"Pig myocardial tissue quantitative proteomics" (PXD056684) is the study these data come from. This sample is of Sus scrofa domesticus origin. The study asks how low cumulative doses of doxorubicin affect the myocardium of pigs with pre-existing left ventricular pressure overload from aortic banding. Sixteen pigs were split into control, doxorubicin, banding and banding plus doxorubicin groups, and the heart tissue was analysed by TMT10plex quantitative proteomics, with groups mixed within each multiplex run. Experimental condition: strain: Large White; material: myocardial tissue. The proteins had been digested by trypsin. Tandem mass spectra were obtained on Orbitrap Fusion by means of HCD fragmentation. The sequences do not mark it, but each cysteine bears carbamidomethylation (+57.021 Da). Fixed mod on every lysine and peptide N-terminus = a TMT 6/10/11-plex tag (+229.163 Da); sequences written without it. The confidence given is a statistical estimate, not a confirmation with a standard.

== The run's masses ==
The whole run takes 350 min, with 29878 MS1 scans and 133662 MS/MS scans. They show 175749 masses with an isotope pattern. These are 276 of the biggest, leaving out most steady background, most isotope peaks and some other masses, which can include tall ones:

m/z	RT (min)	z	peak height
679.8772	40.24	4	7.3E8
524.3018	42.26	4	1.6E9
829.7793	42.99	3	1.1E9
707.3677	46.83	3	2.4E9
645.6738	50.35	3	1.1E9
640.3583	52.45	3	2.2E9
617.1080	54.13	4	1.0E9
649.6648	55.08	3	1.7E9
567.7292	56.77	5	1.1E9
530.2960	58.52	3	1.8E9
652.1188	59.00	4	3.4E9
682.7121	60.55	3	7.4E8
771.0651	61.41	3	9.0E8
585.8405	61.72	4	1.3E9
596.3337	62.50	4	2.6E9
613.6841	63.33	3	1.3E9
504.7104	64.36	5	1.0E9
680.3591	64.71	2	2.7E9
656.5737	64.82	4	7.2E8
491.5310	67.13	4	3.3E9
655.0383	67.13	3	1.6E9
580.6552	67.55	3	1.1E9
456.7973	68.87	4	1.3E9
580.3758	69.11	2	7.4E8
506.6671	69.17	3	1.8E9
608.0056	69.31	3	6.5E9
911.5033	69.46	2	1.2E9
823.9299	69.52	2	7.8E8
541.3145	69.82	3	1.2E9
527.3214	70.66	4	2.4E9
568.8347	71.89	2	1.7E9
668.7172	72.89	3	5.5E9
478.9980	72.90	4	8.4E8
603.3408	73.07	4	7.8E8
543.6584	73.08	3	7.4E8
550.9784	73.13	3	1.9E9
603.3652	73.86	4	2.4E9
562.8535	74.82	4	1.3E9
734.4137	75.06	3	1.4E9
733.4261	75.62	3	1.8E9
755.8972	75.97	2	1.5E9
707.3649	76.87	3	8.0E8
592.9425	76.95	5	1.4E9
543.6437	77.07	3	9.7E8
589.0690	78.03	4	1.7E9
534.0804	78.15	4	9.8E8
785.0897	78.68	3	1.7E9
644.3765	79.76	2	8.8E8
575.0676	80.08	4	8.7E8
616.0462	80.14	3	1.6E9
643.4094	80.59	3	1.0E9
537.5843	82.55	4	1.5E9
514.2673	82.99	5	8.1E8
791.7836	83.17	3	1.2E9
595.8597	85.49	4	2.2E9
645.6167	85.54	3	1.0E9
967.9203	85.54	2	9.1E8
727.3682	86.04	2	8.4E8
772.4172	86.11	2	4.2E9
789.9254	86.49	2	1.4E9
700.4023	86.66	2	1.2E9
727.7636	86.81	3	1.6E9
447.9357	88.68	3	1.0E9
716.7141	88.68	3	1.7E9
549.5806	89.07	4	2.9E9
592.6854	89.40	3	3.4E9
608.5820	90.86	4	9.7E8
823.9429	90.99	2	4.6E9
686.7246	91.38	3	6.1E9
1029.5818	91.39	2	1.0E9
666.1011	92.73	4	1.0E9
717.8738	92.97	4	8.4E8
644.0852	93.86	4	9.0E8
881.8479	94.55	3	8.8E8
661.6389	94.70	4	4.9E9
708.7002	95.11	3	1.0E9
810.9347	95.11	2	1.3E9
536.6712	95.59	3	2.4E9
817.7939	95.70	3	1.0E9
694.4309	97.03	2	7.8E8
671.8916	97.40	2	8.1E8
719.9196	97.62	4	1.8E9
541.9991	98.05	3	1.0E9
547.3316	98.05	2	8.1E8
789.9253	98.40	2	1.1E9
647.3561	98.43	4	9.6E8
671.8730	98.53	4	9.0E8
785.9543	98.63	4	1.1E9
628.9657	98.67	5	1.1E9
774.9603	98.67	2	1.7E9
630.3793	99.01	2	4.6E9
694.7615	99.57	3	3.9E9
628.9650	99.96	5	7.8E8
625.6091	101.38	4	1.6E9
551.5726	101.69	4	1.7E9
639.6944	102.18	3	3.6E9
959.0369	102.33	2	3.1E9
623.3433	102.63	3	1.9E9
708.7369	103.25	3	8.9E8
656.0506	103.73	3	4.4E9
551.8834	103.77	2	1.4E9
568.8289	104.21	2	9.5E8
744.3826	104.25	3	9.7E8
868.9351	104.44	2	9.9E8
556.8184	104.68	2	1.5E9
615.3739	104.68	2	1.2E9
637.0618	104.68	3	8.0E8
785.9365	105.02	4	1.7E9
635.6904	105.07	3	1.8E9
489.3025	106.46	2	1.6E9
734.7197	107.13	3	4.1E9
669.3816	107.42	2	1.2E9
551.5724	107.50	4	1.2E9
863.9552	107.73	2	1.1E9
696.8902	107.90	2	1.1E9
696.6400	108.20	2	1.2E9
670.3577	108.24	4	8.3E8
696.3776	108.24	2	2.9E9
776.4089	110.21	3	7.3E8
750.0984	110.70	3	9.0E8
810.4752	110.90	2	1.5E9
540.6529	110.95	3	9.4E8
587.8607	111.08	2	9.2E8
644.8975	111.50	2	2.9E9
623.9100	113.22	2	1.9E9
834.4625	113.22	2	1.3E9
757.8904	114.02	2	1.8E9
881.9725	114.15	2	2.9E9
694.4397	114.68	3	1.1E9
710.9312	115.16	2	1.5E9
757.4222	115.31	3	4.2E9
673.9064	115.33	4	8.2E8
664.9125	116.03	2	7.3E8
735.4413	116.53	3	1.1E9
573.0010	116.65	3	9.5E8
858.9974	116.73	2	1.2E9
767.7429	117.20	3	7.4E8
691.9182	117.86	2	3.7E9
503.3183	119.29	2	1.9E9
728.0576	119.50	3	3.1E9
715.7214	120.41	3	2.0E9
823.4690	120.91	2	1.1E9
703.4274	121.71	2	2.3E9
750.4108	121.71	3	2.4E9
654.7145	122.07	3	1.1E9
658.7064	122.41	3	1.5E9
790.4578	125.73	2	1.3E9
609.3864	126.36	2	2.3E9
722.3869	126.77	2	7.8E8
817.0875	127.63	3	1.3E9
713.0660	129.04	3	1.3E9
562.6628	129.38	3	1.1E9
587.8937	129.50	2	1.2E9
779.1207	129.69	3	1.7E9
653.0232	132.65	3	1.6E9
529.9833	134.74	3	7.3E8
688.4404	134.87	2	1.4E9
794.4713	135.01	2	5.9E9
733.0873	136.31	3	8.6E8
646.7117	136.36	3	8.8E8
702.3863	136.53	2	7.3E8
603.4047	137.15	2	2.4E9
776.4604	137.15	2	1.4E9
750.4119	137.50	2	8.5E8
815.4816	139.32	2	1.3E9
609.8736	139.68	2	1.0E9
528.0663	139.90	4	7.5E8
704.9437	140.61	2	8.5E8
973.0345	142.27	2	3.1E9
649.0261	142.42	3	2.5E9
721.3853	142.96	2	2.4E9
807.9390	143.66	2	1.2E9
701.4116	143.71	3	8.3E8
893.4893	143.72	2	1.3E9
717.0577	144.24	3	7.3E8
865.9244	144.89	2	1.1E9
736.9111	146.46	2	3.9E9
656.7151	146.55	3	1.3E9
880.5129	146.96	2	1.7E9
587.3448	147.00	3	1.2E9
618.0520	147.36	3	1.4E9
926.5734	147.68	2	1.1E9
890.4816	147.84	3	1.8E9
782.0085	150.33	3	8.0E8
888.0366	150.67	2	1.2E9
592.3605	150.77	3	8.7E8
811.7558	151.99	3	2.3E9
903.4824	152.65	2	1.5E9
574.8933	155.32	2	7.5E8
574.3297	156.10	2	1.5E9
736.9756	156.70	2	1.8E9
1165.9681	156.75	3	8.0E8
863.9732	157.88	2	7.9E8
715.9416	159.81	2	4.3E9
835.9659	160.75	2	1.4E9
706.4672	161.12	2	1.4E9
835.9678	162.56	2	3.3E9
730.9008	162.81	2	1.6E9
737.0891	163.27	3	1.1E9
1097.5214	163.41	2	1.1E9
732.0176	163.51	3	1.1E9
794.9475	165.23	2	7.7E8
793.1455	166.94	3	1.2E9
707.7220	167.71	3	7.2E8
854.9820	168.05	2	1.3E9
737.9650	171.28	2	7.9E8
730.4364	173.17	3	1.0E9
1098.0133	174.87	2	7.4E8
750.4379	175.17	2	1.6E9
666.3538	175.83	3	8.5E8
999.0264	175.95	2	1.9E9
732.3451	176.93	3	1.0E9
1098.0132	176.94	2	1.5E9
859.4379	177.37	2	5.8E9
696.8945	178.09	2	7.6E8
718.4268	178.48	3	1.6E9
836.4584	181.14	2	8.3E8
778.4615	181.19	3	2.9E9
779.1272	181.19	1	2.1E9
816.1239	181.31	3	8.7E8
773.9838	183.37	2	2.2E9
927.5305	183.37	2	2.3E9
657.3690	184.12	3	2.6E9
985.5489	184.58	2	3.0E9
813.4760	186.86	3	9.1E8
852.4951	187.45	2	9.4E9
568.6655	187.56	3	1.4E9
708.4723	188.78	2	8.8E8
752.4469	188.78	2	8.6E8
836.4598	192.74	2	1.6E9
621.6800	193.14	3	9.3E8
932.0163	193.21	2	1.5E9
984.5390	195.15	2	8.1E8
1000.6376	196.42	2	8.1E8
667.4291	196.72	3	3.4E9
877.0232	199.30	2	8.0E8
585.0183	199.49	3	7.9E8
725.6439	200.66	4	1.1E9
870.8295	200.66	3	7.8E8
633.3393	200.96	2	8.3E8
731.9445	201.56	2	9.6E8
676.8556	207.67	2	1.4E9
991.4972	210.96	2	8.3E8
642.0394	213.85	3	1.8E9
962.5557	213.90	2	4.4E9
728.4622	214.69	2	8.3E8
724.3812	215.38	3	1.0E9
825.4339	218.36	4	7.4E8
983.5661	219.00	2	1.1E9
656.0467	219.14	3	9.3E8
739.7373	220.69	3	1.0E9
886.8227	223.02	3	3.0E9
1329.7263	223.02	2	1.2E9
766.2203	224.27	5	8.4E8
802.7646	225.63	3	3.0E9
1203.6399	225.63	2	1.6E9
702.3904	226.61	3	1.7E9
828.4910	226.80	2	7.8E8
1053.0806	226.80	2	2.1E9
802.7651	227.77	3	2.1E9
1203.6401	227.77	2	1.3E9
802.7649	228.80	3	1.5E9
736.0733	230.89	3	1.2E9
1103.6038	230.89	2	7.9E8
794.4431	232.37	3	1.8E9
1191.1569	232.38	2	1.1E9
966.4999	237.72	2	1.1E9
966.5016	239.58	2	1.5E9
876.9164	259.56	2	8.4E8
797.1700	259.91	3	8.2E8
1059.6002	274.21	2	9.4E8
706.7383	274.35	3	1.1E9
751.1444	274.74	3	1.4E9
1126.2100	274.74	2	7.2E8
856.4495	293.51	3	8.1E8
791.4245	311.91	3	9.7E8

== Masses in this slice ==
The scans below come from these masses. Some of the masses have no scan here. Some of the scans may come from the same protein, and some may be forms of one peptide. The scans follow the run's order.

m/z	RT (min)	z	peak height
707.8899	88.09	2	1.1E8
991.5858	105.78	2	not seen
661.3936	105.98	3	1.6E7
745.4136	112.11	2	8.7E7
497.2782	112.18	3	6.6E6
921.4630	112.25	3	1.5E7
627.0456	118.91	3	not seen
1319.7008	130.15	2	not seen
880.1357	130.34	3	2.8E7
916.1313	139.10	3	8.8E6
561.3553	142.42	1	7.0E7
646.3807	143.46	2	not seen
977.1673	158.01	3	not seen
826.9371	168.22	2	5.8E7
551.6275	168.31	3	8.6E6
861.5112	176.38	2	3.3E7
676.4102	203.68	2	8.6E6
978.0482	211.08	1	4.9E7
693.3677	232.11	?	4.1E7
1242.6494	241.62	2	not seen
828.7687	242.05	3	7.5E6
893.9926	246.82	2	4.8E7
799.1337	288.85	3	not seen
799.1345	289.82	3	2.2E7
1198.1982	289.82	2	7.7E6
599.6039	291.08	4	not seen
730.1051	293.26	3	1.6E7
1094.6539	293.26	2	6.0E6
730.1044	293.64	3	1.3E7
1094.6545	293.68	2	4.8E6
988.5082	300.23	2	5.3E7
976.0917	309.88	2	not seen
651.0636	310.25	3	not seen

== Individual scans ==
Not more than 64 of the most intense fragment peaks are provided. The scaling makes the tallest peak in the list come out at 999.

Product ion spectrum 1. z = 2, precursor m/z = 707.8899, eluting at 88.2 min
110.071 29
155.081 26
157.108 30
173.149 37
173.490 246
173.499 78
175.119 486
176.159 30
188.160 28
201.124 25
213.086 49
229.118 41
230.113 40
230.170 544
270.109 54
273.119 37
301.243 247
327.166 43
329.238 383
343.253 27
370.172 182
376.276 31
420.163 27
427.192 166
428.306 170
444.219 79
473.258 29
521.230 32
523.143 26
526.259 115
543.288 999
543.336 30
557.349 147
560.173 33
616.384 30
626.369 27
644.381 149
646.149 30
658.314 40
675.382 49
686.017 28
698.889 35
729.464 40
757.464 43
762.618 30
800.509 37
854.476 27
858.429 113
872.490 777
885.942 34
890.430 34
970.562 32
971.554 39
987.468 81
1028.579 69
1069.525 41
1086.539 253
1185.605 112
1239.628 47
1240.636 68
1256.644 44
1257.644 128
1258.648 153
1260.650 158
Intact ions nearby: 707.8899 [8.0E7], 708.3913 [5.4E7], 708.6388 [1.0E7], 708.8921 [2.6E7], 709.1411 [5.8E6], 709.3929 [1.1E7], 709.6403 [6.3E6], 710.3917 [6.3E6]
Peptide call: VVESLDVGPDR (confidence 0.99)
Identified fragments: 155.081 -> GP internal | 157.108 -> y(1)-H2O+ | 175.119 -> y(1)+ | 201.124 -> SL internal | 213.086 -> PD internal | 229.118 -> VE internal | 230.170 -> tag ion | 270.109 -> GPD internal | 273.119 -> y(2)-NH3+ | 301.243 -> a(1)+ | 329.238 -> b(1)+ | 370.172 -> y(3)-NH3+ | 427.192 -> y(4)-NH3+ | 428.306 -> b(2)+ | 444.219 -> y(4)+ | 526.259 -> y(5)-NH3+ | 543.288 -> y(5)+ | 557.349 -> b(3)+ | 616.384 -> a(4)+ | 626.369 -> b(4)-H2O+ | 644.381 -> b(4)+ | 658.314 -> y(6)+ | 698.889 -> precursor-H2O++ | 729.464 -> a(5)+ | 757.464 -> b(5)+ | 854.476 -> b(6)-H2O+ | 858.429 -> y(8)+ | 872.490 -> b(6)+ | 971.554 -> b(7)+ | 987.468 -> y(9)+ | 1028.579 -> b(8)+ | 1086.539 -> y(10)+

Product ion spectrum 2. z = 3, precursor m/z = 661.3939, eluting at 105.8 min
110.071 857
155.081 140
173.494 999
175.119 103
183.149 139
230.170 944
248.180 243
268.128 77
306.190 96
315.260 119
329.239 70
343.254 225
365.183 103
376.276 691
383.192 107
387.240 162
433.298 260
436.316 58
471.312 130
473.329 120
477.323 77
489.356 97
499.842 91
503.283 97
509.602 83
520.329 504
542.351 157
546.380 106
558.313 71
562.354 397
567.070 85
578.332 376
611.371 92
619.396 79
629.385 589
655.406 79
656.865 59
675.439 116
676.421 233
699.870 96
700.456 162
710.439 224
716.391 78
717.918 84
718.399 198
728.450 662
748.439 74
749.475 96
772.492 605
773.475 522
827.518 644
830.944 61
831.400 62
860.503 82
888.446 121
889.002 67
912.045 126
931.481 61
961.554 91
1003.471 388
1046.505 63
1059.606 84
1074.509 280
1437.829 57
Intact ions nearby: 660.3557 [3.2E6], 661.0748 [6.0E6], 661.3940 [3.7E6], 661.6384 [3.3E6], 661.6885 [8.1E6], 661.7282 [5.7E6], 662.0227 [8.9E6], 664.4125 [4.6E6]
Peptide call: LQASVVPPTSPGVSGK (confidence 0.99)
Identified fragments: 155.081 -> PG internal | 230.170 -> tag ion | 315.260 -> a(1)+ | 343.254 -> b(1)+ | 376.276 -> y(1)+ | 383.192 -> PPTS internal | 387.240 -> y(6)++ | 433.298 -> y(2)+ | 471.312 -> b(2)+ | 520.329 -> y(3)+ | 542.351 -> b(3)+ | 578.332 -> y(10)++ | 611.371 -> b(4)-H2O+ | 619.396 -> y(4)+ | 629.385 -> b(4)+ | 676.421 -> y(5)+ | 700.456 -> a(5)+ | 710.439 -> b(5)-H2O+ | 728.450 -> b(5)+ | 773.475 -> y(6)+ | 827.518 -> b(6)+ | 860.503 -> y(7)+ | 961.554 -> y(8)+

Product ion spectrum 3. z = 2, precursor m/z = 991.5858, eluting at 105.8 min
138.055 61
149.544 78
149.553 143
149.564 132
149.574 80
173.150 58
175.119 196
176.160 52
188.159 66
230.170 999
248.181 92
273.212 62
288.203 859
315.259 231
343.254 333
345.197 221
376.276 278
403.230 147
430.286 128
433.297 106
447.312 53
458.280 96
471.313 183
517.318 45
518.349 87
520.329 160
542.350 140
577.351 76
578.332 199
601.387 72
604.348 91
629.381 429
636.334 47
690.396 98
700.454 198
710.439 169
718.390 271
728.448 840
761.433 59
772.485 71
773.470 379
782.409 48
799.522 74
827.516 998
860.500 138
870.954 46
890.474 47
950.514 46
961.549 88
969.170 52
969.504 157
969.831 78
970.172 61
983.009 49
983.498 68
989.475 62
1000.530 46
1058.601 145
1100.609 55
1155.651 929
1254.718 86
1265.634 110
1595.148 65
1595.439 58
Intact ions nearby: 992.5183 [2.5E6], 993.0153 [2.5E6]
Same neutral mass as scan 2, at another charge and at about the same time. Recurring here: that scan's b(6)+, y(1)+, y(2)+, y(3)+, y(6)+, y(7)+, y(8)+ and y(10)++.
Peptide call: LQASVVPPTSPGVSGK (confidence 0.99)
Identified fragments: 230.170 -> tag ion | 315.259 -> a(1)+ | 343.254 -> b(1)+ | 376.276 -> y(1)+ | 433.297 -> y(2)+ | 471.313 -> b(2)+ | 520.329 -> y(3)+ | 542.350 -> b(3)+ | 578.332 -> y(10)++ | 601.387 -> y(4)-H2O+ | 629.381 -> b(4)+ | 700.454 -> a(5)+ | 710.439 -> b(5)-H2O+ | 728.448 -> b(5)+ | 773.470 -> y(6)+ | 799.522 -> a(6)+ | 827.516 -> b(6)+ | 860.500 -> y(7)+ | 961.549 -> y(8)+ | 1058.601 -> y(9)+ | 1155.651 -> y(10)+ | 1254.718 -> y(11)+
Probable second peptide in the scan: ISSSNPYSTVTVDDIR, 2+, precursor 992.01. Ions: 175.119 -> y(1)+ | 288.203 -> y(2)+ | 403.230 -> y(3)+ | 430.286 -> b(2)+ | 517.318 -> b(3)+ | 604.348 -> b(4)+ | 718.390 -> b(5)+ | 1265.634 -> y(11)+

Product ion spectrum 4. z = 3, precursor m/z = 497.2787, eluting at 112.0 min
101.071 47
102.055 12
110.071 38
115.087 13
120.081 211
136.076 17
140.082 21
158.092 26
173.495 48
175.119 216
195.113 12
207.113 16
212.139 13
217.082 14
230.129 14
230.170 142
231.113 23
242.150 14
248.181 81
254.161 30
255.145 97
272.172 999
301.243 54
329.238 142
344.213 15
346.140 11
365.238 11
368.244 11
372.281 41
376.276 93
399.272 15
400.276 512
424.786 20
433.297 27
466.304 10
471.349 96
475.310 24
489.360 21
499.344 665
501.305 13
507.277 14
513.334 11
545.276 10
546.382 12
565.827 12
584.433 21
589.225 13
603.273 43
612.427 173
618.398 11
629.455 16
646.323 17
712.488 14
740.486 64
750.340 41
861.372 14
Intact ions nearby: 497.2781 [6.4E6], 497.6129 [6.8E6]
Peptide call: VAVIQFSEDPR (confidence 0.99)
Identified fragments: 101.071 -> Q immonium | 102.055 -> E immonium | 120.081 -> F immonium | 158.092 -> y(1)-NH3+ | 175.119 -> y(1)+ | 217.082 -> SE internal | 230.170 -> tag ion | 242.150 -> IQ internal | 254.161 -> y(2)-H2O+ | 255.145 -> y(2)-NH3+ | 272.172 -> y(2)+ | 301.243 -> a(1)+ | 329.238 -> b(1)+ | 372.281 -> a(2)+ | 400.276 -> b(2)+ | 471.349 -> a(3)+ | 499.344 -> b(3)+ | 584.433 -> a(4)+ | 603.273 -> y(5)+ | 612.427 -> b(4)+ | 712.488 -> a(5)+ | 740.486 -> b(5)+ | 750.340 -> y(6)+ | 861.372 -> y(7)-NH3+

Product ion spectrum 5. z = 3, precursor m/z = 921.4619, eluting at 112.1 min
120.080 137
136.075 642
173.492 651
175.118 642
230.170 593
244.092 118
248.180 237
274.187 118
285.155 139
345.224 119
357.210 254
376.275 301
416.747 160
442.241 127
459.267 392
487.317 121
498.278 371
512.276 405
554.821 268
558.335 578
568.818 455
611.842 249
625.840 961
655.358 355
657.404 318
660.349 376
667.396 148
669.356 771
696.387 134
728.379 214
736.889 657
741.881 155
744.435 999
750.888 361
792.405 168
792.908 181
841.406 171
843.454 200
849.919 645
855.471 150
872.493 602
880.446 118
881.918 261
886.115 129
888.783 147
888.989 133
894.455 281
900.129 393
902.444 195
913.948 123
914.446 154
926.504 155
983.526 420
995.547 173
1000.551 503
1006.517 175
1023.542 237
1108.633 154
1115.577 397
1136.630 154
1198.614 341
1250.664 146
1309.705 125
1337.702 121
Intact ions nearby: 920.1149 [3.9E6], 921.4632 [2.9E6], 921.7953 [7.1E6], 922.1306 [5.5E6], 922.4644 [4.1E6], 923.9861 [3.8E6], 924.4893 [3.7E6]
Peptide call: TRPEFYLNSYM(+15.99)DQQSVVNAVR (confidence 0.99)
Identified fragments: 120.080 -> F immonium | 136.075 -> Y immonium | 175.118 -> y(1)+ | 230.170 -> tag ion | 244.092 -> DQ internal | 274.187 -> y(2)+ | 285.155 -> VNA internal | 345.224 -> y(3)+ | 357.210 -> b(4)++ | 442.241 -> y(4)-NH3+ | 459.267 -> y(4)+ | 487.317 -> b(2)+ | 512.276 -> b(6)++ | 558.335 -> y(5)+ | 568.818 -> b(7)++ | 625.840 -> b(8)++ | 657.404 -> y(6)+ | 660.349 -> b(9)-H2O++ | 669.356 -> b(9)++ | 696.387 -> b(4)-NH3+ | 741.881 -> b(10)-H2O++ | 744.435 -> y(7)+ | 750.888 -> b(10)++ | 843.454 -> b(5)-NH3+ | 855.471 -> y(8)-NH3+ | 872.493 -> y(8)+ | 881.918 -> b(12)++ | 900.129 -> precursor-CH4SO+++ | 983.526 -> y(9)-NH3+ | 995.547 -> a(6)+ | 1000.551 -> y(9)+ | 1006.517 -> b(6)-NH3+ | 1023.542 -> b(6)+ | 1108.633 -> a(7)+ | 1115.577 -> y(10)+ | 1136.630 -> b(7)+ | 1198.614 -> y(11)-CH4SO+ | 1250.664 -> b(8)+ | 1309.705 -> a(9)+ | 1337.702 -> b(9)+

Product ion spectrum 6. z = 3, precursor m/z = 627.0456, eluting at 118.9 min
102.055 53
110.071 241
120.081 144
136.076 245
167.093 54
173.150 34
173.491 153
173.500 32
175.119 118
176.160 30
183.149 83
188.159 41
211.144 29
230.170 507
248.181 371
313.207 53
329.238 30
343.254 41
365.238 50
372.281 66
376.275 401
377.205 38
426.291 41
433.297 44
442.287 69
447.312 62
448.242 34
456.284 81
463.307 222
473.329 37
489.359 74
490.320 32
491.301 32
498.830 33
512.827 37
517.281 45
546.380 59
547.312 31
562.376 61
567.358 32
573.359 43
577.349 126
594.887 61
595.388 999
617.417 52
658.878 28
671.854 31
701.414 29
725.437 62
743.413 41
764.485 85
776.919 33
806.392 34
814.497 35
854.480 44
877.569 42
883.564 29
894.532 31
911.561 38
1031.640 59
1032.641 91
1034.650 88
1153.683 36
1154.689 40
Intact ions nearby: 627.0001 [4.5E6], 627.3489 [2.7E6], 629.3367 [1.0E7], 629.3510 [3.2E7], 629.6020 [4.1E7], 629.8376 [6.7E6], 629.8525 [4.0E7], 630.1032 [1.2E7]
Peptide call: RINIGGALEYVSK at M+1 (confidence 0.98)
Identified fragments: 102.055 -> E immonium | 136.076 -> Y immonium | 230.170 -> tag ion | 376.275 -> y(1)+ | 456.284 -> b(7)++ | 463.307 -> y(2)+ | 512.827 -> b(8)++ | 562.376 -> y(3)+ | 577.349 -> b(9)++ | 595.388 -> b(3)-H2O+ | 658.878 -> b(10)++ | 725.437 -> y(4)+ | 743.413 -> b(12)-NH3++ | 854.480 -> y(5)+ | 883.564 -> a(7)+ | 894.532 -> b(7)-NH3+ | 911.561 -> b(7)+ | 1153.683 -> b(9)+ | 1154.689 -> b(9)+ isotope

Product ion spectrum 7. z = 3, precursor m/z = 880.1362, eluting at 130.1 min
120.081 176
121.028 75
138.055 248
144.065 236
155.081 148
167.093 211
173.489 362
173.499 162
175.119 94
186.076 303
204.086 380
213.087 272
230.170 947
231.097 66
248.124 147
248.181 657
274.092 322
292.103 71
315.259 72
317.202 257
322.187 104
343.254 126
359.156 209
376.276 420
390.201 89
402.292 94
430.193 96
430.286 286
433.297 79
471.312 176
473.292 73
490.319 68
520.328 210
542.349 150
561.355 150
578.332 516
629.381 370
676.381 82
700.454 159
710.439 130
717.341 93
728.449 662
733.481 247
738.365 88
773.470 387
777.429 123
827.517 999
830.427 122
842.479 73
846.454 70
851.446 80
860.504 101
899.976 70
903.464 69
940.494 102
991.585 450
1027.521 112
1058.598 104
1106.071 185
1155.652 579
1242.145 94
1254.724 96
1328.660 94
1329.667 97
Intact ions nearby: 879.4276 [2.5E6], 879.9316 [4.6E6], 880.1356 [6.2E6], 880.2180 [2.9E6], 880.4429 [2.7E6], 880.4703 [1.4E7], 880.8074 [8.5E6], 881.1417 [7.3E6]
Peptide call: LQASVVPPTSPGVSGK + O-linked sugar of composition HexNAc1Hex1NeuAc1 (+656.228 Da) (site open) (confidence 0.90)
Identified fragments: 138.055 -> HexNAc fragment | 144.065 -> HexNAc fragment | 155.081 -> PG internal | 186.076 -> HexNAc-H2O | 204.086 -> HexNAc | 230.170 -> tag ion | 274.092 -> NeuAc-H2O | 292.103 -> NeuAc | 315.259 -> a(1)+ | 343.254 -> b(1)+ | 376.276 -> y(1)+ | 433.297 -> y(2)+ | 471.312 -> b(2)+ | 520.328 -> y(3)+ | 542.349 -> b(3)+ | 578.332 -> y(10)++ | 629.381 -> b(4)+ | 700.454 -> a(5)+ | 710.439 -> b(5)-H2O+ | 728.449 -> b(5)+ | 773.470 -> y(6)+ | 827.517 -> b(6)+ | 860.504 -> y(7)+ | 991.585 -> Y0++ | 1058.598 -> y(9)+ | 1155.652 -> y(10)+ | 1254.724 -> y(11)+

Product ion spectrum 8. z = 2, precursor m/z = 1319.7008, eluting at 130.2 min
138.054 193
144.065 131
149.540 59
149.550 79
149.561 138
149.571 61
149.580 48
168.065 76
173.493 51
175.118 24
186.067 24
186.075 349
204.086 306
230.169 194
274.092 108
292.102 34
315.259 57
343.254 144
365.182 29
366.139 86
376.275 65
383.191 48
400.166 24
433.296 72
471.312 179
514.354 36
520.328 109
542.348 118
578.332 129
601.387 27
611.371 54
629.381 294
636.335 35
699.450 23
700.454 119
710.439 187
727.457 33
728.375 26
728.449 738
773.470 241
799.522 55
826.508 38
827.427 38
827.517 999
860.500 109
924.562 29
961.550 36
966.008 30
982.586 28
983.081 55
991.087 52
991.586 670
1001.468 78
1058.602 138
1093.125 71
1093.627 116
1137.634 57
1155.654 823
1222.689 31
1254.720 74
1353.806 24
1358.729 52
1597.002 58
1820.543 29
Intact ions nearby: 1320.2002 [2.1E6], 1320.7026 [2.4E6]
Peptide call: LQASVVPPTSPGVSGK + O-linked sugar of composition HexNAc1Hex1NeuAc1 (+656.228 Da) (site open) (confidence 0.90)
Identified fragments: 138.054 -> HexNAc fragment | 144.065 -> HexNAc fragment | 168.065 -> HexNAc-2H2O | 186.075 -> HexNAc-H2O | 204.086 -> HexNAc | 230.169 -> tag ion | 274.092 -> NeuAc-H2O | 292.102 -> NeuAc | 315.259 -> a(1)+ | 343.254 -> b(1)+ | 366.139 -> HexHexNAc | 376.275 -> y(1)+ | 383.191 -> PPTS internal | 433.296 -> y(2)+ | 471.312 -> b(2)+ | 514.354 -> a(3)+ | 520.328 -> y(3)+ | 542.348 -> b(3)+ | 578.332 -> y(10)++ | 601.387 -> y(4)-H2O+ | 611.371 -> b(4)-H2O+ | 629.381 -> b(4)+ | 700.454 -> a(5)+ | 710.439 -> b(5)-H2O+ | 728.449 -> b(5)+ | 773.470 -> y(6)+ | 799.522 -> a(6)+ | 827.517 -> b(6)+ | 860.500 -> y(7)+ | 924.562 -> b(7)+ | 961.550 -> y(8)+ | 991.586 -> Y0++ | 1058.602 -> y(9)+ | 1093.125 -> Y1++ | 1093.627 -> Y1++ isotope | 1137.634 -> y(10)-H2O+ | 1155.654 -> y(10)+ | 1254.720 -> y(11)+

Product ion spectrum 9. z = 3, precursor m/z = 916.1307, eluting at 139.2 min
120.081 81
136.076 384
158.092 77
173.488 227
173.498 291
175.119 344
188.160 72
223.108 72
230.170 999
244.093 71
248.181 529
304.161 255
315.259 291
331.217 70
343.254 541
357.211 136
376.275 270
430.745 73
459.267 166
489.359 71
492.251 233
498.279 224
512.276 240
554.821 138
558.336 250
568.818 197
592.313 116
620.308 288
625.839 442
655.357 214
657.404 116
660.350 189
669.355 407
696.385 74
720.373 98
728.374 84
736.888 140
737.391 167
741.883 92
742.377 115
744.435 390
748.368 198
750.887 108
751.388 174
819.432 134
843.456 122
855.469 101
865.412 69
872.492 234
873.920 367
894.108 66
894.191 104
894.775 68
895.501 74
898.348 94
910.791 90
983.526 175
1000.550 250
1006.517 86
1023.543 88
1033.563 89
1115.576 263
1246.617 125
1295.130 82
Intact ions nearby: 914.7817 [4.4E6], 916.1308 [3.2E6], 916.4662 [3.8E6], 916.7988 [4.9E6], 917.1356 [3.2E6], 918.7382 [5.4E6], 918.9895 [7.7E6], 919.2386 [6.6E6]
Against scan 5, the neutral mass is about 15.99 Da lighter. The peaks in common include that scan's y(1)+, y(4)+, y(5)+, y(6)+, y(7)+, y(8)+, y(9)+ and y(10)+. Moved by the same mass, divided by the ion's charge: scan 5's b(12)++ to 873.920.
Peptide call: TRPEFYLNSYMDQQSVVNAVR (confidence 0.99)
Identified fragments: 120.081 -> F immonium | 136.076 -> Y immonium | 158.092 -> y(1)-NH3+ | 175.119 -> y(1)+ | 230.170 -> tag ion | 244.093 -> DQ internal | 331.217 -> b(1)+ | 357.211 -> b(4)++ | 430.745 -> b(5)++ | 459.267 -> y(4)+ | 512.276 -> b(6)++ | 558.336 -> y(5)+ | 568.818 -> b(7)++ | 625.839 -> b(8)++ | 657.404 -> y(6)+ | 660.350 -> b(9)-H2O++ | 669.355 -> b(9)++ | 696.385 -> b(4)-NH3+ | 741.883 -> b(10)-H2O++ | 742.377 -> b(10)-NH3++ | 744.435 -> y(7)+ | 750.887 -> b(10)++ | 751.388 -> b(10)++ isotope | 843.456 -> b(5)-NH3+ | 855.469 -> y(8)-NH3+ | 865.412 -> b(12)-NH3++ | 872.492 -> y(8)+ | 873.920 -> b(12)++ | 983.526 -> y(9)-NH3+ | 1000.550 -> y(9)+ | 1006.517 -> b(6)-NH3+ | 1023.543 -> b(6)+ | 1115.576 -> y(10)+ | 1246.617 -> y(11)+

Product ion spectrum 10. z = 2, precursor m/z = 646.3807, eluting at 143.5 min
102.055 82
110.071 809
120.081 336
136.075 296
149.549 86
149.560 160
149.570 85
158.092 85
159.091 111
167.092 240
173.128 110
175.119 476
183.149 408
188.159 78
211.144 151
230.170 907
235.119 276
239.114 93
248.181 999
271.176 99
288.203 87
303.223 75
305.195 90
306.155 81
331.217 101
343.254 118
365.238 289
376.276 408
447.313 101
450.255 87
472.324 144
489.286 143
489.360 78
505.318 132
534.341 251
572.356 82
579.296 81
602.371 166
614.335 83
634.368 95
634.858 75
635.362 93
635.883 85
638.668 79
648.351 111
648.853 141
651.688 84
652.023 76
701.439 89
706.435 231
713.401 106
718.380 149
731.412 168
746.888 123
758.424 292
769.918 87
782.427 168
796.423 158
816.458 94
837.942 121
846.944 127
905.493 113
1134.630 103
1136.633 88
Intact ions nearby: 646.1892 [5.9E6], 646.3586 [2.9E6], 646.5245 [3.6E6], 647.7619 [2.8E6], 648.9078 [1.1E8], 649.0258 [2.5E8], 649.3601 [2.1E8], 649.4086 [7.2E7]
Peptide call: TGAALDFVLR (confidence 0.99)
Identified fragments: 120.081 -> F immonium | 158.092 -> y(1)-NH3+ | 175.119 -> y(1)+ | 230.170 -> tag ion | 271.176 -> y(2)-NH3+ | 288.203 -> y(2)+ | 303.223 -> a(1)+ | 331.217 -> b(1)+ | 534.341 -> y(4)+ | 758.424 -> b(6)+ | 816.458 -> y(7)-NH3+ | 905.493 -> b(7)+

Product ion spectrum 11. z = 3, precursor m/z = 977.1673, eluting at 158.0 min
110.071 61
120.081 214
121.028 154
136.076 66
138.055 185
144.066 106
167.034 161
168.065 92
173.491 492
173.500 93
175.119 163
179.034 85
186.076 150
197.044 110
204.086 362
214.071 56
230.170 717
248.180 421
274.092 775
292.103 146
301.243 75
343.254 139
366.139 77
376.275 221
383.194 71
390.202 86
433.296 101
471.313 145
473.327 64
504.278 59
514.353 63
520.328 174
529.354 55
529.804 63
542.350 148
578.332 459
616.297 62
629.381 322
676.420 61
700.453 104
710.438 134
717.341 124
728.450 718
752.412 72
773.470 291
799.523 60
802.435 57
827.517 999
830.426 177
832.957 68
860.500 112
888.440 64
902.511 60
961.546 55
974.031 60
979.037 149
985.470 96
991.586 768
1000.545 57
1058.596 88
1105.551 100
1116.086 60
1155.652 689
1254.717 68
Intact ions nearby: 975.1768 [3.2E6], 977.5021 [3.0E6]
Peptide call: LQASVVPPTSPGVSGK and O-linked sugar of composition HexNAc1Hex1NeuAc2 (+947.323 Da), position not fixed by the fragments (confidence 0.90)
Identified fragments: 138.055 -> HexNAc fragment | 144.066 -> HexNAc fragment | 168.065 -> HexNAc-2H2O | 186.076 -> HexNAc-H2O | 204.086 -> HexNAc | 230.170 -> tag ion | 274.092 -> NeuAc-H2O | 292.103 -> NeuAc | 343.254 -> b(1)+ | 366.139 -> HexHexNAc | 376.275 -> y(1)+ | 383.194 -> PPTS internal | 433.296 -> y(2)+ | 471.313 -> b(2)+ | 514.353 -> a(3)+ | 520.328 -> y(3)+ | 529.804 -> y(9)++ | 542.350 -> b(3)+ | 578.332 -> y(10)++ | 629.381 -> b(4)+ | 676.420 -> y(5)+ | 700.453 -> a(5)+ | 710.438 -> b(5)-H2O+ | 728.450 -> b(5)+ | 773.470 -> y(6)+ | 799.523 -> a(6)+ | 827.517 -> b(6)+ | 860.500 -> y(7)+ | 961.546 -> y(8)+ | 991.586 -> Y0++ | 1058.596 -> y(9)+ | 1155.652 -> y(10)+ | 1254.717 -> y(11)+

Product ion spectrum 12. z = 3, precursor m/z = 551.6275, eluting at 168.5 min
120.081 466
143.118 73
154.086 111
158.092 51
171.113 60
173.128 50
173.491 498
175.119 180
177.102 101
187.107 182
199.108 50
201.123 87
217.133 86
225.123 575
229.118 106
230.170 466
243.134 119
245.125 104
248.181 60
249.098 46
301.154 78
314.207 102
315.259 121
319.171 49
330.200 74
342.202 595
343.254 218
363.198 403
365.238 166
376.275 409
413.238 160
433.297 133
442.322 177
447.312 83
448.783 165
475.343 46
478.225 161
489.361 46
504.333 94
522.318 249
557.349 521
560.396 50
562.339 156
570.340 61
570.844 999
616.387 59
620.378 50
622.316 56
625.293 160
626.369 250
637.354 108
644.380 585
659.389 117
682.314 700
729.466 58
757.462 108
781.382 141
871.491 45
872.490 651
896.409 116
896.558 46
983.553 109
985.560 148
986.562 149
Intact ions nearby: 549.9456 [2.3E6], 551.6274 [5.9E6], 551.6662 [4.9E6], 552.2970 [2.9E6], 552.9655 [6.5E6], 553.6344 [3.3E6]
Peptide call: LVDSLDVGFDTSR (confidence 0.99)
Identified fragments: 120.081 -> F immonium | 158.092 -> y(1)-NH3+ | 173.128 -> SL-CO internal | 175.119 -> y(1)+ | 201.123 -> SL internal | 229.118 -> LD internal | 230.170 -> tag ion | 245.125 -> y(2)-NH3+ | 315.259 -> a(1)+ | 343.254 -> b(1)+ | 363.198 -> y(3)+ | 442.322 -> b(2)+ | 478.225 -> y(4)+ | 557.349 -> b(3)+ | 616.387 -> a(4)+ | 625.293 -> y(5)+ | 626.369 -> b(4)-H2O+ | 644.380 -> b(4)+ | 682.314 -> y(6)+ | 729.466 -> a(5)+ | 757.462 -> b(5)+ | 781.382 -> y(7)+ | 872.490 -> b(6)+ | 896.409 -> y(8)+

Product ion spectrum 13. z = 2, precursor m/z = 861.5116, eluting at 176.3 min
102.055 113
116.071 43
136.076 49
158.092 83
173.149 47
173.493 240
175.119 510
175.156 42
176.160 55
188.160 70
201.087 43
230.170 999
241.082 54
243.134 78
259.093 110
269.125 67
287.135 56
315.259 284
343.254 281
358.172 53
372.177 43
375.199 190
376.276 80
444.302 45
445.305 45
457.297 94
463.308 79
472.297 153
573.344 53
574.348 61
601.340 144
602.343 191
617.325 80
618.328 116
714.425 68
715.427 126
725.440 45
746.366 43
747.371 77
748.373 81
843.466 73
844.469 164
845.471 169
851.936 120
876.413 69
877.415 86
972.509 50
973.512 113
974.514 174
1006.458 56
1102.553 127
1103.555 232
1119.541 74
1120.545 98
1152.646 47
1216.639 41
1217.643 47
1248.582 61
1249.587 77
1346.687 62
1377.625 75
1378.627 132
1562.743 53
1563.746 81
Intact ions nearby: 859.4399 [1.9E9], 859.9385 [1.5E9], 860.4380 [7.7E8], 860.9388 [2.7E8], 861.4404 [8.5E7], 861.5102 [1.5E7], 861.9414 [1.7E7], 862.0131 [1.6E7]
Peptide call: INIGGALEYVSK (confidence 0.90)
Identified fragments: 102.055 -> E immonium | 136.076 -> Y immonium | 230.170 -> tag ion | 315.259 -> a(1)+ | 343.254 -> b(1)+ | 376.276 -> y(1)+ | 457.297 -> b(2)+ | 463.308 -> y(2)+ | 725.440 -> y(4)+ | 1152.646 -> y(9)+

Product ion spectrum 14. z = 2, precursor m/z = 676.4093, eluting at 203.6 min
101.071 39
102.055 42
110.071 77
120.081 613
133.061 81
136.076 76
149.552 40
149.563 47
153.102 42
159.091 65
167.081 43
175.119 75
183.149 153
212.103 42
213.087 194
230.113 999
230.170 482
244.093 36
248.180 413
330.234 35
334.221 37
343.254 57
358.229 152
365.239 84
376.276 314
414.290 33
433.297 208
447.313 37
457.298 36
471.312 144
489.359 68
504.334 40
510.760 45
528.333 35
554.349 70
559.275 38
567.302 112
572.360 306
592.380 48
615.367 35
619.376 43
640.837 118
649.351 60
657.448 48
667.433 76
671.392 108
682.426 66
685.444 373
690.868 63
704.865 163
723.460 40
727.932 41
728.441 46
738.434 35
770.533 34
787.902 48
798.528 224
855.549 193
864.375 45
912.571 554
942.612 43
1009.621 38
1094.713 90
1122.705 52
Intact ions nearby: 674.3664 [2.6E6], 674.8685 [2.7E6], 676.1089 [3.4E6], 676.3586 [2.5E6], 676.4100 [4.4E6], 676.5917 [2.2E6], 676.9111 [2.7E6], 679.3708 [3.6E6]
Peptide call: QLTLLGGPIPN (confidence 0.99)
Identified fragments: 101.071 -> Q immonium | 133.061 -> y(1)+ | 212.103 -> y(2)-H2O+ | 213.087 -> y(2)-NH3+ | 230.113 -> y(2)+ | 230.170 -> tag ion | 330.234 -> a(1)+ | 358.229 -> b(1)+ | 471.312 -> b(2)+ | 554.349 -> b(3)-H2O+ | 572.360 -> b(3)+ | 657.448 -> a(4)+ | 667.433 -> b(4)-H2O+ | 685.444 -> b(4)+ | 770.533 -> a(5)+ | 798.528 -> b(5)+ | 855.549 -> b(6)+ | 912.571 -> b(7)+ | 1009.621 -> b(8)+ | 1094.713 -> a(9)+ | 1122.705 -> b(9)+

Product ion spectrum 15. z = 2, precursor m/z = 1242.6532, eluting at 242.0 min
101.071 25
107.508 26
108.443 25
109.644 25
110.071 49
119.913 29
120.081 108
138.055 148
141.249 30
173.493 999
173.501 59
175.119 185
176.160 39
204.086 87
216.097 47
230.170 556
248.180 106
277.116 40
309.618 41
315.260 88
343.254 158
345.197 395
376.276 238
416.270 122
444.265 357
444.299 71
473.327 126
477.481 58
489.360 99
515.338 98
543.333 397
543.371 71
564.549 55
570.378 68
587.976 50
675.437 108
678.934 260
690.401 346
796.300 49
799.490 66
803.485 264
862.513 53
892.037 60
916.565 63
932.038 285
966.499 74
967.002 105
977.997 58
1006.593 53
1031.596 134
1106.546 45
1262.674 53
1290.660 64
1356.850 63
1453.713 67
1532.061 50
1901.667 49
Peptide call: DVVFLIDGSQTAGPEFQYIR (confidence 0.90)
Identified fragments: 101.071 -> Q immonium | 120.081 -> F immonium | 175.119 -> y(1)+ | 230.170 -> tag ion | 345.197 -> b(1)+ | 416.270 -> a(2)+ | 444.265 -> b(2)+ | 515.338 -> a(3)+ | 543.333 -> b(3)+ | 690.401 -> b(4)+ | 803.485 -> b(5)+ | 916.565 -> b(6)+ | 1031.596 -> b(7)+ | 1453.713 -> y(13)+

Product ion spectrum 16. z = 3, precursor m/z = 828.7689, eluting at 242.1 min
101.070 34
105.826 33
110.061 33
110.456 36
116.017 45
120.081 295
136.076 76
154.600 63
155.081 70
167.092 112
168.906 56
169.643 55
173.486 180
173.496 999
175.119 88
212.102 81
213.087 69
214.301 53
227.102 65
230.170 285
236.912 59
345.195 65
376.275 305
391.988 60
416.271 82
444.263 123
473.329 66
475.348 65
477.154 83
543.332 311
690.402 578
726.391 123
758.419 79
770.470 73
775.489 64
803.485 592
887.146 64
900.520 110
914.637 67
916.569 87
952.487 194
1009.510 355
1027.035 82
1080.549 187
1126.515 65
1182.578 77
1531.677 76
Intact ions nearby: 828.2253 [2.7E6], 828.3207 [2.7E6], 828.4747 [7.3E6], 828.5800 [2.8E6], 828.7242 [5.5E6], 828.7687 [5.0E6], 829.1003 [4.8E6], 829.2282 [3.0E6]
Same neutral mass as scan 15, at another charge and at about the same time. The peaks in common include that scan's b(1)+, b(2)+, b(3)+, b(4)+, b(5)+, b(6)+ and y(1)+.
Peptide call: DVVFLIDGSQTAGPEFQYIR (confidence 0.99)
Identified fragments: 101.070 -> Q immonium | 120.081 -> F immonium | 136.076 -> Y immonium | 155.081 -> GP internal | 175.119 -> y(1)+ | 227.102 -> PE internal | 230.170 -> tag ion | 345.195 -> b(1)+ | 416.271 -> a(2)+ | 444.263 -> b(2)+ | 543.332 -> b(3)+ | 690.402 -> b(4)+ | 726.391 -> y(5)+ | 775.489 -> a(5)+ | 803.485 -> b(5)+ | 916.569 -> b(6)+ | 952.487 -> y(7)+ | 1009.510 -> y(8)+ | 1080.549 -> y(9)+

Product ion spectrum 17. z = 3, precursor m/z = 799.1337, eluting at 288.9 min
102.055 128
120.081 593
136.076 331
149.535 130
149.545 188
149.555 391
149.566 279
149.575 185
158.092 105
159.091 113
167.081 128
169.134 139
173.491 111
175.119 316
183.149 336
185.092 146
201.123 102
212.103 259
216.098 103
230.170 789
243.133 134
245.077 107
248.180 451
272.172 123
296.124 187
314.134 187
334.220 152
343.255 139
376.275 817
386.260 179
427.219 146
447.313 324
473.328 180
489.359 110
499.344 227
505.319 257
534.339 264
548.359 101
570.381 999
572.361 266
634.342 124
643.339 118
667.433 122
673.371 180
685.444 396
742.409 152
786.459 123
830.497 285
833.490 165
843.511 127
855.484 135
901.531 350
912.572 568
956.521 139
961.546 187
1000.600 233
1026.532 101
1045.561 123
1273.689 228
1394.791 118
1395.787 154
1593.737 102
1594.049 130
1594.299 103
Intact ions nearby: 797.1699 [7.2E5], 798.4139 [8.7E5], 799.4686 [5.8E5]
Compared with scan 14, this peptide measures about 1043.58 Da heavier. Shared peaks include that scan's b(3)+, b(4)+ and b(7)+. Moved by the same mass: that scan's y(2)+ to 1273.689 (y(12)+ here).
Peptide call: QLTLLGGPIPNTGAALDFVLR (confidence 0.85) or something else (confidence 0.15)
Identified fragments: 120.081 -> F immonium | 158.092 -> y(1)-NH3+ | 175.119 -> y(1)+ | 212.103 -> GGP internal | 230.170 -> tag ion | 534.339 -> y(4)+ | 572.361 -> b(3)+ | 667.433 -> b(4)-H2O+ | 685.444 -> b(4)+ | 742.409 -> y(14)++ | 833.490 -> y(7)+ | 912.572 -> b(7)+ | 961.546 -> y(9)+ | 1045.561 -> y(10)-NH3+ | 1273.689 -> y(12)+
Probable second peptide in the scan: GVLAPYAVPSELLLVEEIPR, 3+, precursor 798.80. Ions: 272.172 -> y(2)+ | 386.260 -> b(2)+ | 499.344 -> b(3)+ | 570.381 -> b(4)+ | 643.339 -> y(5)+ | 830.497 -> b(6)+ | 901.531 -> b(7)+ | 1000.600 -> b(8)+ | 1394.791 -> y(12)+

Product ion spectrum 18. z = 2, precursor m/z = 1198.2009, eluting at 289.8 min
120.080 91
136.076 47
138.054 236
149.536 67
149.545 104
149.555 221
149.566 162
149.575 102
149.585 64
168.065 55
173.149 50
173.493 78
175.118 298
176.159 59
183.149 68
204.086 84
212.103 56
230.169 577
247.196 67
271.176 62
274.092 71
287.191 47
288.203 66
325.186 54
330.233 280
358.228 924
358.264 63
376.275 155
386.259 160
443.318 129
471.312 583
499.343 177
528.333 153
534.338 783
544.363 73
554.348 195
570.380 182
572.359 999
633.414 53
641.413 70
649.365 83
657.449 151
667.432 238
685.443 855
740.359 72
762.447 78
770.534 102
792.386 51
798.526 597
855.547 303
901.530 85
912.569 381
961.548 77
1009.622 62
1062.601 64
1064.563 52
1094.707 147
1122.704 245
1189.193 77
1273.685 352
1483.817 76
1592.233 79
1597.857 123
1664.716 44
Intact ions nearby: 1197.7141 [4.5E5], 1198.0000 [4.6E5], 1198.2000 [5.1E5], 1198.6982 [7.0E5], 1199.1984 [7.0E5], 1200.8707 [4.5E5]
Same neutral mass as scan 17, in a different charge state. The peaks in common include that scan's b(3)+, b(4)+, b(7)+, y(1)+, y(4)+, y(9)+ and y(12)+.
Peptide call: QLTLLGGPIPNTGAALDFVLR (confidence 0.99)
Identified fragments: 120.080 -> F immonium | 175.118 -> y(1)+ | 212.103 -> PN internal | 230.169 -> tag ion | 271.176 -> y(2)-NH3+ | 288.203 -> y(2)+ | 325.186 -> IPN internal | 330.233 -> a(1)+ | 358.228 -> b(1)+ | 443.318 -> a(2)+ | 471.312 -> b(2)+ | 534.338 -> y(4)+ | 544.363 -> a(3)+ | 554.348 -> b(3)-H2O+ | 572.359 -> b(3)+ | 649.365 -> y(5)+ | 657.449 -> a(4)+ | 667.432 -> b(4)-H2O+ | 685.443 -> b(4)+ | 762.447 -> y(6)+ | 770.534 -> a(5)+ | 798.526 -> b(5)+ | 855.547 -> b(6)+ | 912.569 -> b(7)+ | 961.548 -> y(9)+ | 1009.622 -> b(8)+ | 1094.707 -> a(9)+ | 1122.704 -> b(9)+ | 1189.193 -> precursor-H2O++ | 1273.685 -> y(12)+ | 1483.817 -> y(14)+ | 1597.857 -> y(16)+

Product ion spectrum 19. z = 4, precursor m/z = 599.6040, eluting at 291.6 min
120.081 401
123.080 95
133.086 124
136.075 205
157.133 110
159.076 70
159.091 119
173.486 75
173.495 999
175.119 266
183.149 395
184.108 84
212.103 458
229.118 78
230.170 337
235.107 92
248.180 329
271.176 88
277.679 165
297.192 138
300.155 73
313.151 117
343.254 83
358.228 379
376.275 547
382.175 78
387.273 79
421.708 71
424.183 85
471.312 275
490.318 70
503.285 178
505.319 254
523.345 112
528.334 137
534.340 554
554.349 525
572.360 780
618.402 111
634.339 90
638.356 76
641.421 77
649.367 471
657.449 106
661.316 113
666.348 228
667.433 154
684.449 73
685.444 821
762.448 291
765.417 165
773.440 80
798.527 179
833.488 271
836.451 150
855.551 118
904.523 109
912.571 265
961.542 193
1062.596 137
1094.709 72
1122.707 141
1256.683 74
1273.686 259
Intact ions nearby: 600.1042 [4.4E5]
Same neutral mass as scan 18, at another charge, but 2 min later. Recurring here: scan 18's b(7)+, b(9)+, y(1)+, y(4)+, y(5)+, y(6)+, y(9)+ and y(12)+.
Peptide call: QLTLLGGPIPNTGAALDFVLR (confidence 0.99)
Identified fragments: 120.081 -> F immonium | 159.076 -> TG internal | 175.119 -> y(1)+ | 184.108 -> PN-CO internal | 212.103 -> PN internal | 229.118 -> LD internal | 230.170 -> tag ion | 271.176 -> y(2)-NH3+ | 300.155 -> ALD internal | 313.151 -> PNT internal | 358.228 -> b(1)+ | 387.273 -> y(3)+ | 471.312 -> b(2)+ | 534.340 -> y(4)+ | 554.349 -> b(3)-H2O+ | 572.360 -> b(3)+ | 649.367 -> y(5)+ | 657.449 -> a(4)+ | 667.433 -> b(4)-H2O+ | 685.444 -> b(4)+ | 762.448 -> y(6)+ | 798.527 -> b(5)+ | 833.488 -> y(7)+ | 855.551 -> b(6)+ | 904.523 -> y(8)+ | 912.571 -> b(7)+ | 961.542 -> y(9)+ | 1062.596 -> y(10)+ | 1094.709 -> a(9)+ | 1122.707 -> b(9)+ | 1273.686 -> y(12)+

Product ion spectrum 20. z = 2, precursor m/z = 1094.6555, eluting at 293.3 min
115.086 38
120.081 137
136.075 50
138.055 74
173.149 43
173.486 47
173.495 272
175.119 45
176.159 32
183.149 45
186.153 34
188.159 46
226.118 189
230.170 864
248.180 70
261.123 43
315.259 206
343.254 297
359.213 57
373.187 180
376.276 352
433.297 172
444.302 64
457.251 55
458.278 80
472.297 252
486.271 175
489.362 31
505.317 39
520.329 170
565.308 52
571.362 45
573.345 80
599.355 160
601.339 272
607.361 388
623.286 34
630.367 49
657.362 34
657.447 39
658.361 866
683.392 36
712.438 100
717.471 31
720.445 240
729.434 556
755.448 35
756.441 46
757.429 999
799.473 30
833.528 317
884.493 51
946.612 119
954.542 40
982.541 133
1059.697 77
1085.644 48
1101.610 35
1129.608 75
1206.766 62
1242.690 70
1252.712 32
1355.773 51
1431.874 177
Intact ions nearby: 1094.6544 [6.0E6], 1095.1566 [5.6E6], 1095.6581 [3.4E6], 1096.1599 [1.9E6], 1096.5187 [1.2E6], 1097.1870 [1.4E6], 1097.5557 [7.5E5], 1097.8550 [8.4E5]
Peptide call: IEEGVPQFLILISSGK (confidence 0.99)
Identified fragments: 120.081 -> F immonium | 226.118 -> PQ internal | 230.170 -> tag ion | 315.259 -> a(1)+ | 343.254 -> b(1)+ | 373.187 -> PQF internal | 376.276 -> y(1)+ | 433.297 -> y(2)+ | 444.302 -> a(2)+ | 472.297 -> b(2)+ | 486.271 -> PQFL internal | 520.329 -> y(3)+ | 573.345 -> a(3)+ | 599.355 -> PQFLI internal | 601.339 -> b(3)+ | 607.361 -> y(4)+ | 630.367 -> a(4)+ | 658.361 -> b(4)+ | 712.438 -> PQFLIL internal | 720.445 -> y(5)+ | 729.434 -> a(5)+ | 757.429 -> b(5)+ | 833.528 -> y(6)+ | 946.612 -> y(7)+ | 954.542 -> a(7)+ | 982.541 -> b(7)+ | 1059.697 -> y(8)+ | 1085.644 -> precursor-H2O++ | 1101.610 -> a(8)+ | 1129.608 -> b(8)+ | 1206.766 -> y(9)+ | 1242.690 -> b(9)+ | 1355.773 -> b(10)+ | 1431.874 -> y(11)+

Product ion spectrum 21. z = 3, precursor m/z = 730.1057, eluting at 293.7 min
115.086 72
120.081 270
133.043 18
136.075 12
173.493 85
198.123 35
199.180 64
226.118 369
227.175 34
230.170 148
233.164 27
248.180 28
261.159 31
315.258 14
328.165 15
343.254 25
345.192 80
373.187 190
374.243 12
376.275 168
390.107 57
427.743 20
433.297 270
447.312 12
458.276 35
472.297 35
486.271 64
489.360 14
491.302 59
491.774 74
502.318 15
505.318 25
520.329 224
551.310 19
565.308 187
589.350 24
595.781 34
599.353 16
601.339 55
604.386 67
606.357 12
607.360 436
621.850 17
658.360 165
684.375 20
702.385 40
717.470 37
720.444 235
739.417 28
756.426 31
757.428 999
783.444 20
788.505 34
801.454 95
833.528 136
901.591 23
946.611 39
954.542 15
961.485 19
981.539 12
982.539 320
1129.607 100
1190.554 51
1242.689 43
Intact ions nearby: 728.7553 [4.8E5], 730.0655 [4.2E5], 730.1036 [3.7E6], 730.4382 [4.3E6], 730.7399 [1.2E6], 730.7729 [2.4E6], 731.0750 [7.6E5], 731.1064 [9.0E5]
The same neutral mass as scan 20, at another charge and at about the same time. The peaks in common include that scan's b(9)+, y(1)+, y(2)+, y(3)+, y(4)+, y(5)+, y(6)+ and y(7)+.
Peptide call: IEEGVPQFLILISSGK (confidence 0.99)
Identified fragments: 120.081 -> F immonium | 198.123 -> PQ-CO internal | 199.180 -> LI-CO internal | 226.118 -> PQ internal | 227.175 -> LI internal | 230.170 -> tag ion | 233.164 -> FL-CO internal | 261.159 -> FL internal | 315.258 -> a(1)+ | 343.254 -> b(1)+ | 373.187 -> PQF internal | 374.243 -> FLI internal | 376.275 -> y(1)+ | 433.297 -> y(2)+ | 472.297 -> b(2)+ | 486.271 -> PQFL internal | 502.318 -> y(3)-H2O+ | 520.329 -> y(3)+ | 589.350 -> y(4)-H2O+ | 599.353 -> PQFLI internal | 601.339 -> b(3)+ | 607.360 -> y(4)+ | 658.360 -> b(4)+ | 720.444 -> y(5)+ | 739.417 -> b(5)-H2O+ | 757.428 -> b(5)+ | 833.528 -> y(6)+ | 946.611 -> y(7)+ | 954.542 -> a(7)+ | 982.539 -> b(7)+ | 1129.607 -> b(8)+ | 1242.689 -> b(9)+

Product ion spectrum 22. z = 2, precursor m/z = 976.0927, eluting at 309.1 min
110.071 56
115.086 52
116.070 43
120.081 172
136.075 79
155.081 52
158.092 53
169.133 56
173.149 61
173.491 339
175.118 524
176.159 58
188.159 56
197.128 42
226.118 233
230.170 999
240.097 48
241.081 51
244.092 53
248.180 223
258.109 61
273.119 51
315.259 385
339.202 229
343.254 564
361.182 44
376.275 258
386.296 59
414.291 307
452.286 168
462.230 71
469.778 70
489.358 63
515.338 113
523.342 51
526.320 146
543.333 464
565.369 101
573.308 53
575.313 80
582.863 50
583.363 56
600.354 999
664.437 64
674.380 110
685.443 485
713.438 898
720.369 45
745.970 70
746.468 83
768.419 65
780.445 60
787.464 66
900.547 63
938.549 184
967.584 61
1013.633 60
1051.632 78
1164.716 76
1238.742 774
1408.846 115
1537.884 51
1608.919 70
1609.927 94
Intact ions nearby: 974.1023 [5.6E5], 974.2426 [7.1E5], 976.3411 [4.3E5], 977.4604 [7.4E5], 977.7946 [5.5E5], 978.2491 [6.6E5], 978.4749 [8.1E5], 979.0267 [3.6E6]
Peptide call: IAEGIPQLLIVLTADR (confidence 0.99)
Identified fragments: 158.092 -> y(1)-NH3+ | 175.118 -> y(1)+ | 226.118 -> PQ internal | 230.170 -> tag ion | 240.097 -> AEG-H2O internal | 258.109 -> AEG internal | 273.119 -> y(2)-NH3+ | 315.259 -> a(1)+ | 339.202 -> IPQ internal | 343.254 -> b(1)+ | 361.182 -> y(3)+ | 386.296 -> a(2)+ | 414.291 -> b(2)+ | 452.286 -> IPQL internal | 462.230 -> y(4)+ | 515.338 -> a(3)+ | 543.333 -> b(3)+ | 565.369 -> PQLLI internal | 575.313 -> y(5)+ | 600.354 -> b(4)+ | 664.437 -> PQLLIV internal | 674.380 -> y(6)+ | 685.443 -> a(5)+ | 713.438 -> b(5)+ | 787.464 -> y(7)+ | 900.547 -> y(8)+ | 938.549 -> b(7)+ | 967.584 -> precursor-NH3++ | 1013.633 -> y(9)+ | 1051.632 -> b(8)+ | 1164.716 -> b(9)+ | 1238.742 -> y(11)+ | 1408.846 -> y(13)+ | 1537.884 -> y(14)+ | 1608.919 -> y(15)+ | 1609.927 -> y(15)+ isotope

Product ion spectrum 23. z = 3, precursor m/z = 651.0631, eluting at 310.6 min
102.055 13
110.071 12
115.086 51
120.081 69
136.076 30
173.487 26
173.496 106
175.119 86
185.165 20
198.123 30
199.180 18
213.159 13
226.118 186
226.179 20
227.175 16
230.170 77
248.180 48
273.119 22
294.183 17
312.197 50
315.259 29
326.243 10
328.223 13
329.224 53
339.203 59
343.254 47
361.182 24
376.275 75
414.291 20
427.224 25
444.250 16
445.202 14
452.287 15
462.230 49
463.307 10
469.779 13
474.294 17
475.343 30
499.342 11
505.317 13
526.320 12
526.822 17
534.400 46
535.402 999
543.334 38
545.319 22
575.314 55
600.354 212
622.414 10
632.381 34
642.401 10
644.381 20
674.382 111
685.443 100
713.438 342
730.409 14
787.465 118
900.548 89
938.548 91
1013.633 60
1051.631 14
The same neutral mass as scan 22, at another charge, but 2 min later. Recurring here: that scan's y(1)+, y(3)+, y(4)+, y(5)+, y(6)+, y(7)+, y(8)+ and y(9)+.
Peptide call: IAEGIPQLLIVLTADR (confidence 0.99)
Identified fragments: 102.055 -> E immonium | 175.119 -> y(1)+ | 230.170 -> tag ion | 273.119 -> y(2)-NH3+ | 315.259 -> a(1)+ | 326.243 -> LIV internal | 339.203 -> IPQ internal | 343.254 -> b(1)+ | 361.182 -> y(3)+ | 414.291 -> b(2)+ | 445.202 -> y(4)-NH3+ | 452.287 -> IPQL internal | 462.230 -> y(4)+ | 543.334 -> b(3)+ | 575.314 -> y(5)+ | 600.354 -> b(4)+ | 674.382 -> y(6)+ | 685.443 -> a(5)+ | 713.438 -> b(5)+ | 787.465 -> y(7)+ | 900.548 -> y(8)+ | 938.548 -> b(7)+ | 1013.633 -> y(9)+ | 1051.631 -> b(8)+

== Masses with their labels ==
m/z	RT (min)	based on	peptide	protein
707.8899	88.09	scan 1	VVESLDVGPDR	Collagen alpha-3(VI) chain (A0A8D1GXN3)
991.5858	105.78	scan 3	LQASVVPPTSPGVSGK	Collagen alpha-3(VI) chain (A0A8D1GXN3)
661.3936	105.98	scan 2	LQASVVPPTSPGVSGK	Collagen alpha-3(VI) chain (A0A8D1GXN3)
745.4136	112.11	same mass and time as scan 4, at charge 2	VAVIQFSEDPR	Collagen alpha-3(VI) chain (A0A8D1GXN3)
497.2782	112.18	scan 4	VAVIQFSEDPR	Collagen alpha-3(VI) chain (A0A8D1GXN3)
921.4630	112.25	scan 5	TRPEFYLNSYM(+15.99)DQQSVVNAVR	Collagen alpha-3(VI) chain (A0A8D1GXN3)
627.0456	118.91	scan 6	RINIGGALEYVSK at M+1	Collagen alpha-3(VI) chain (A0A8D1GXN3)
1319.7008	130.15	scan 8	LQASVVPPTSPGVSGK with O-linked sugar of composition HexNAc1Hex1NeuAc1 (+656.228 Da); the site is not settled	Collagen alpha-3(VI) chain (A0A8D1GXN3)
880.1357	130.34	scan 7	LQASVVPPTSPGVSGK plus O-linked sugar of composition HexNAc1Hex1NeuAc1 (+656.228 Da), site not determined	Collagen alpha-3(VI) chain (A0A8D1GXN3)
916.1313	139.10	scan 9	TRPEFYLNSYMDQQSVVNAVR	Collagen alpha-3(VI) chain (A0A8D1GXN3)
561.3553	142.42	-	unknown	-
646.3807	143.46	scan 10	TGAALDFVLR	Collagen alpha-3(VI) chain (A0A8D1GXN3)
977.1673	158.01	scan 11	LQASVVPPTSPGVSGK plus O-linked sugar of composition HexNAc1Hex1NeuAc2 (+947.323 Da), site not determined	Collagen alpha-3(VI) chain (A0A8D1GXN3)
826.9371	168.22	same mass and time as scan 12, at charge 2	LVDSLDVGFDTSR	Collagen alpha-3(VI) chain (A0A8D1GXN3)
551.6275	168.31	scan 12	LVDSLDVGFDTSR	Collagen alpha-3(VI) chain (A0A8D1GXN3)
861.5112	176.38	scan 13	INIGGALEYVSK	Collagen alpha-3(VI) chain (A0A8D1GXN3)
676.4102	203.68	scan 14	QLTLLGGPIPN	Collagen alpha-3(VI) chain (A0A8D1GXN3)
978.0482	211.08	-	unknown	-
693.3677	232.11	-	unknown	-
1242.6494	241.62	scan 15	DVVFLIDGSQTAGPEFQYIR	Collagen alpha-3(VI) chain (A0A8D1GXN3)
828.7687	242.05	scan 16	DVVFLIDGSQTAGPEFQYIR	Collagen alpha-3(VI) chain (A0A8D1GXN3)
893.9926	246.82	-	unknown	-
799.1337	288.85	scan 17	QLTLLGGPIPNTGAALDFVLR	Collagen alpha-3(VI) chain (A0A8D1GXN3)
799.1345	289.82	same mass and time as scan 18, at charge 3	QLTLLGGPIPNTGAALDFVLR	Collagen alpha-3(VI) chain (A0A8D1GXN3)
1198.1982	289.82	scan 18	QLTLLGGPIPNTGAALDFVLR	Collagen alpha-3(VI) chain (A0A8D1GXN3)
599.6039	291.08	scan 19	QLTLLGGPIPNTGAALDFVLR	Collagen alpha-3(VI) chain (A0A8D1GXN3)
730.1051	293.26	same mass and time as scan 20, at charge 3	IEEGVPQFLILISSGK	Collagen alpha-3(VI) chain (A0A8D1GXN3)
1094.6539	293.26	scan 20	IEEGVPQFLILISSGK	Collagen alpha-3(VI) chain (A0A8D1GXN3)
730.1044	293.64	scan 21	IEEGVPQFLILISSGK	Collagen alpha-3(VI) chain (A0A8D1GXN3)
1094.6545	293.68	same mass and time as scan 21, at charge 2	IEEGVPQFLILISSGK	Collagen alpha-3(VI) chain (A0A8D1GXN3)
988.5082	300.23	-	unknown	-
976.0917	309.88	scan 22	IAEGIPQLLIVLTADR	Collagen alpha-3(VI) chain (A0A8D1GXN3)
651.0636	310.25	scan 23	IAEGIPQLLIVLTADR	Collagen alpha-3(VI) chain (A0A8D1GXN3)

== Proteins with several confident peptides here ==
- Scans 1, 2, 3, 4, 5, 6, 7, 8, 9, 10, 11, 12, 13, 14, 15, 16, 17, 18, 19, 20, 21, 22 and 23: 13 peptides of Collagen alpha-3(VI) chain (A0A8D1GXN3). These scans cover residues 556-566, 578-619, 630-645, 718-733, 735-754, 760-783, 811-823 and 834-849 of its 2697 residues.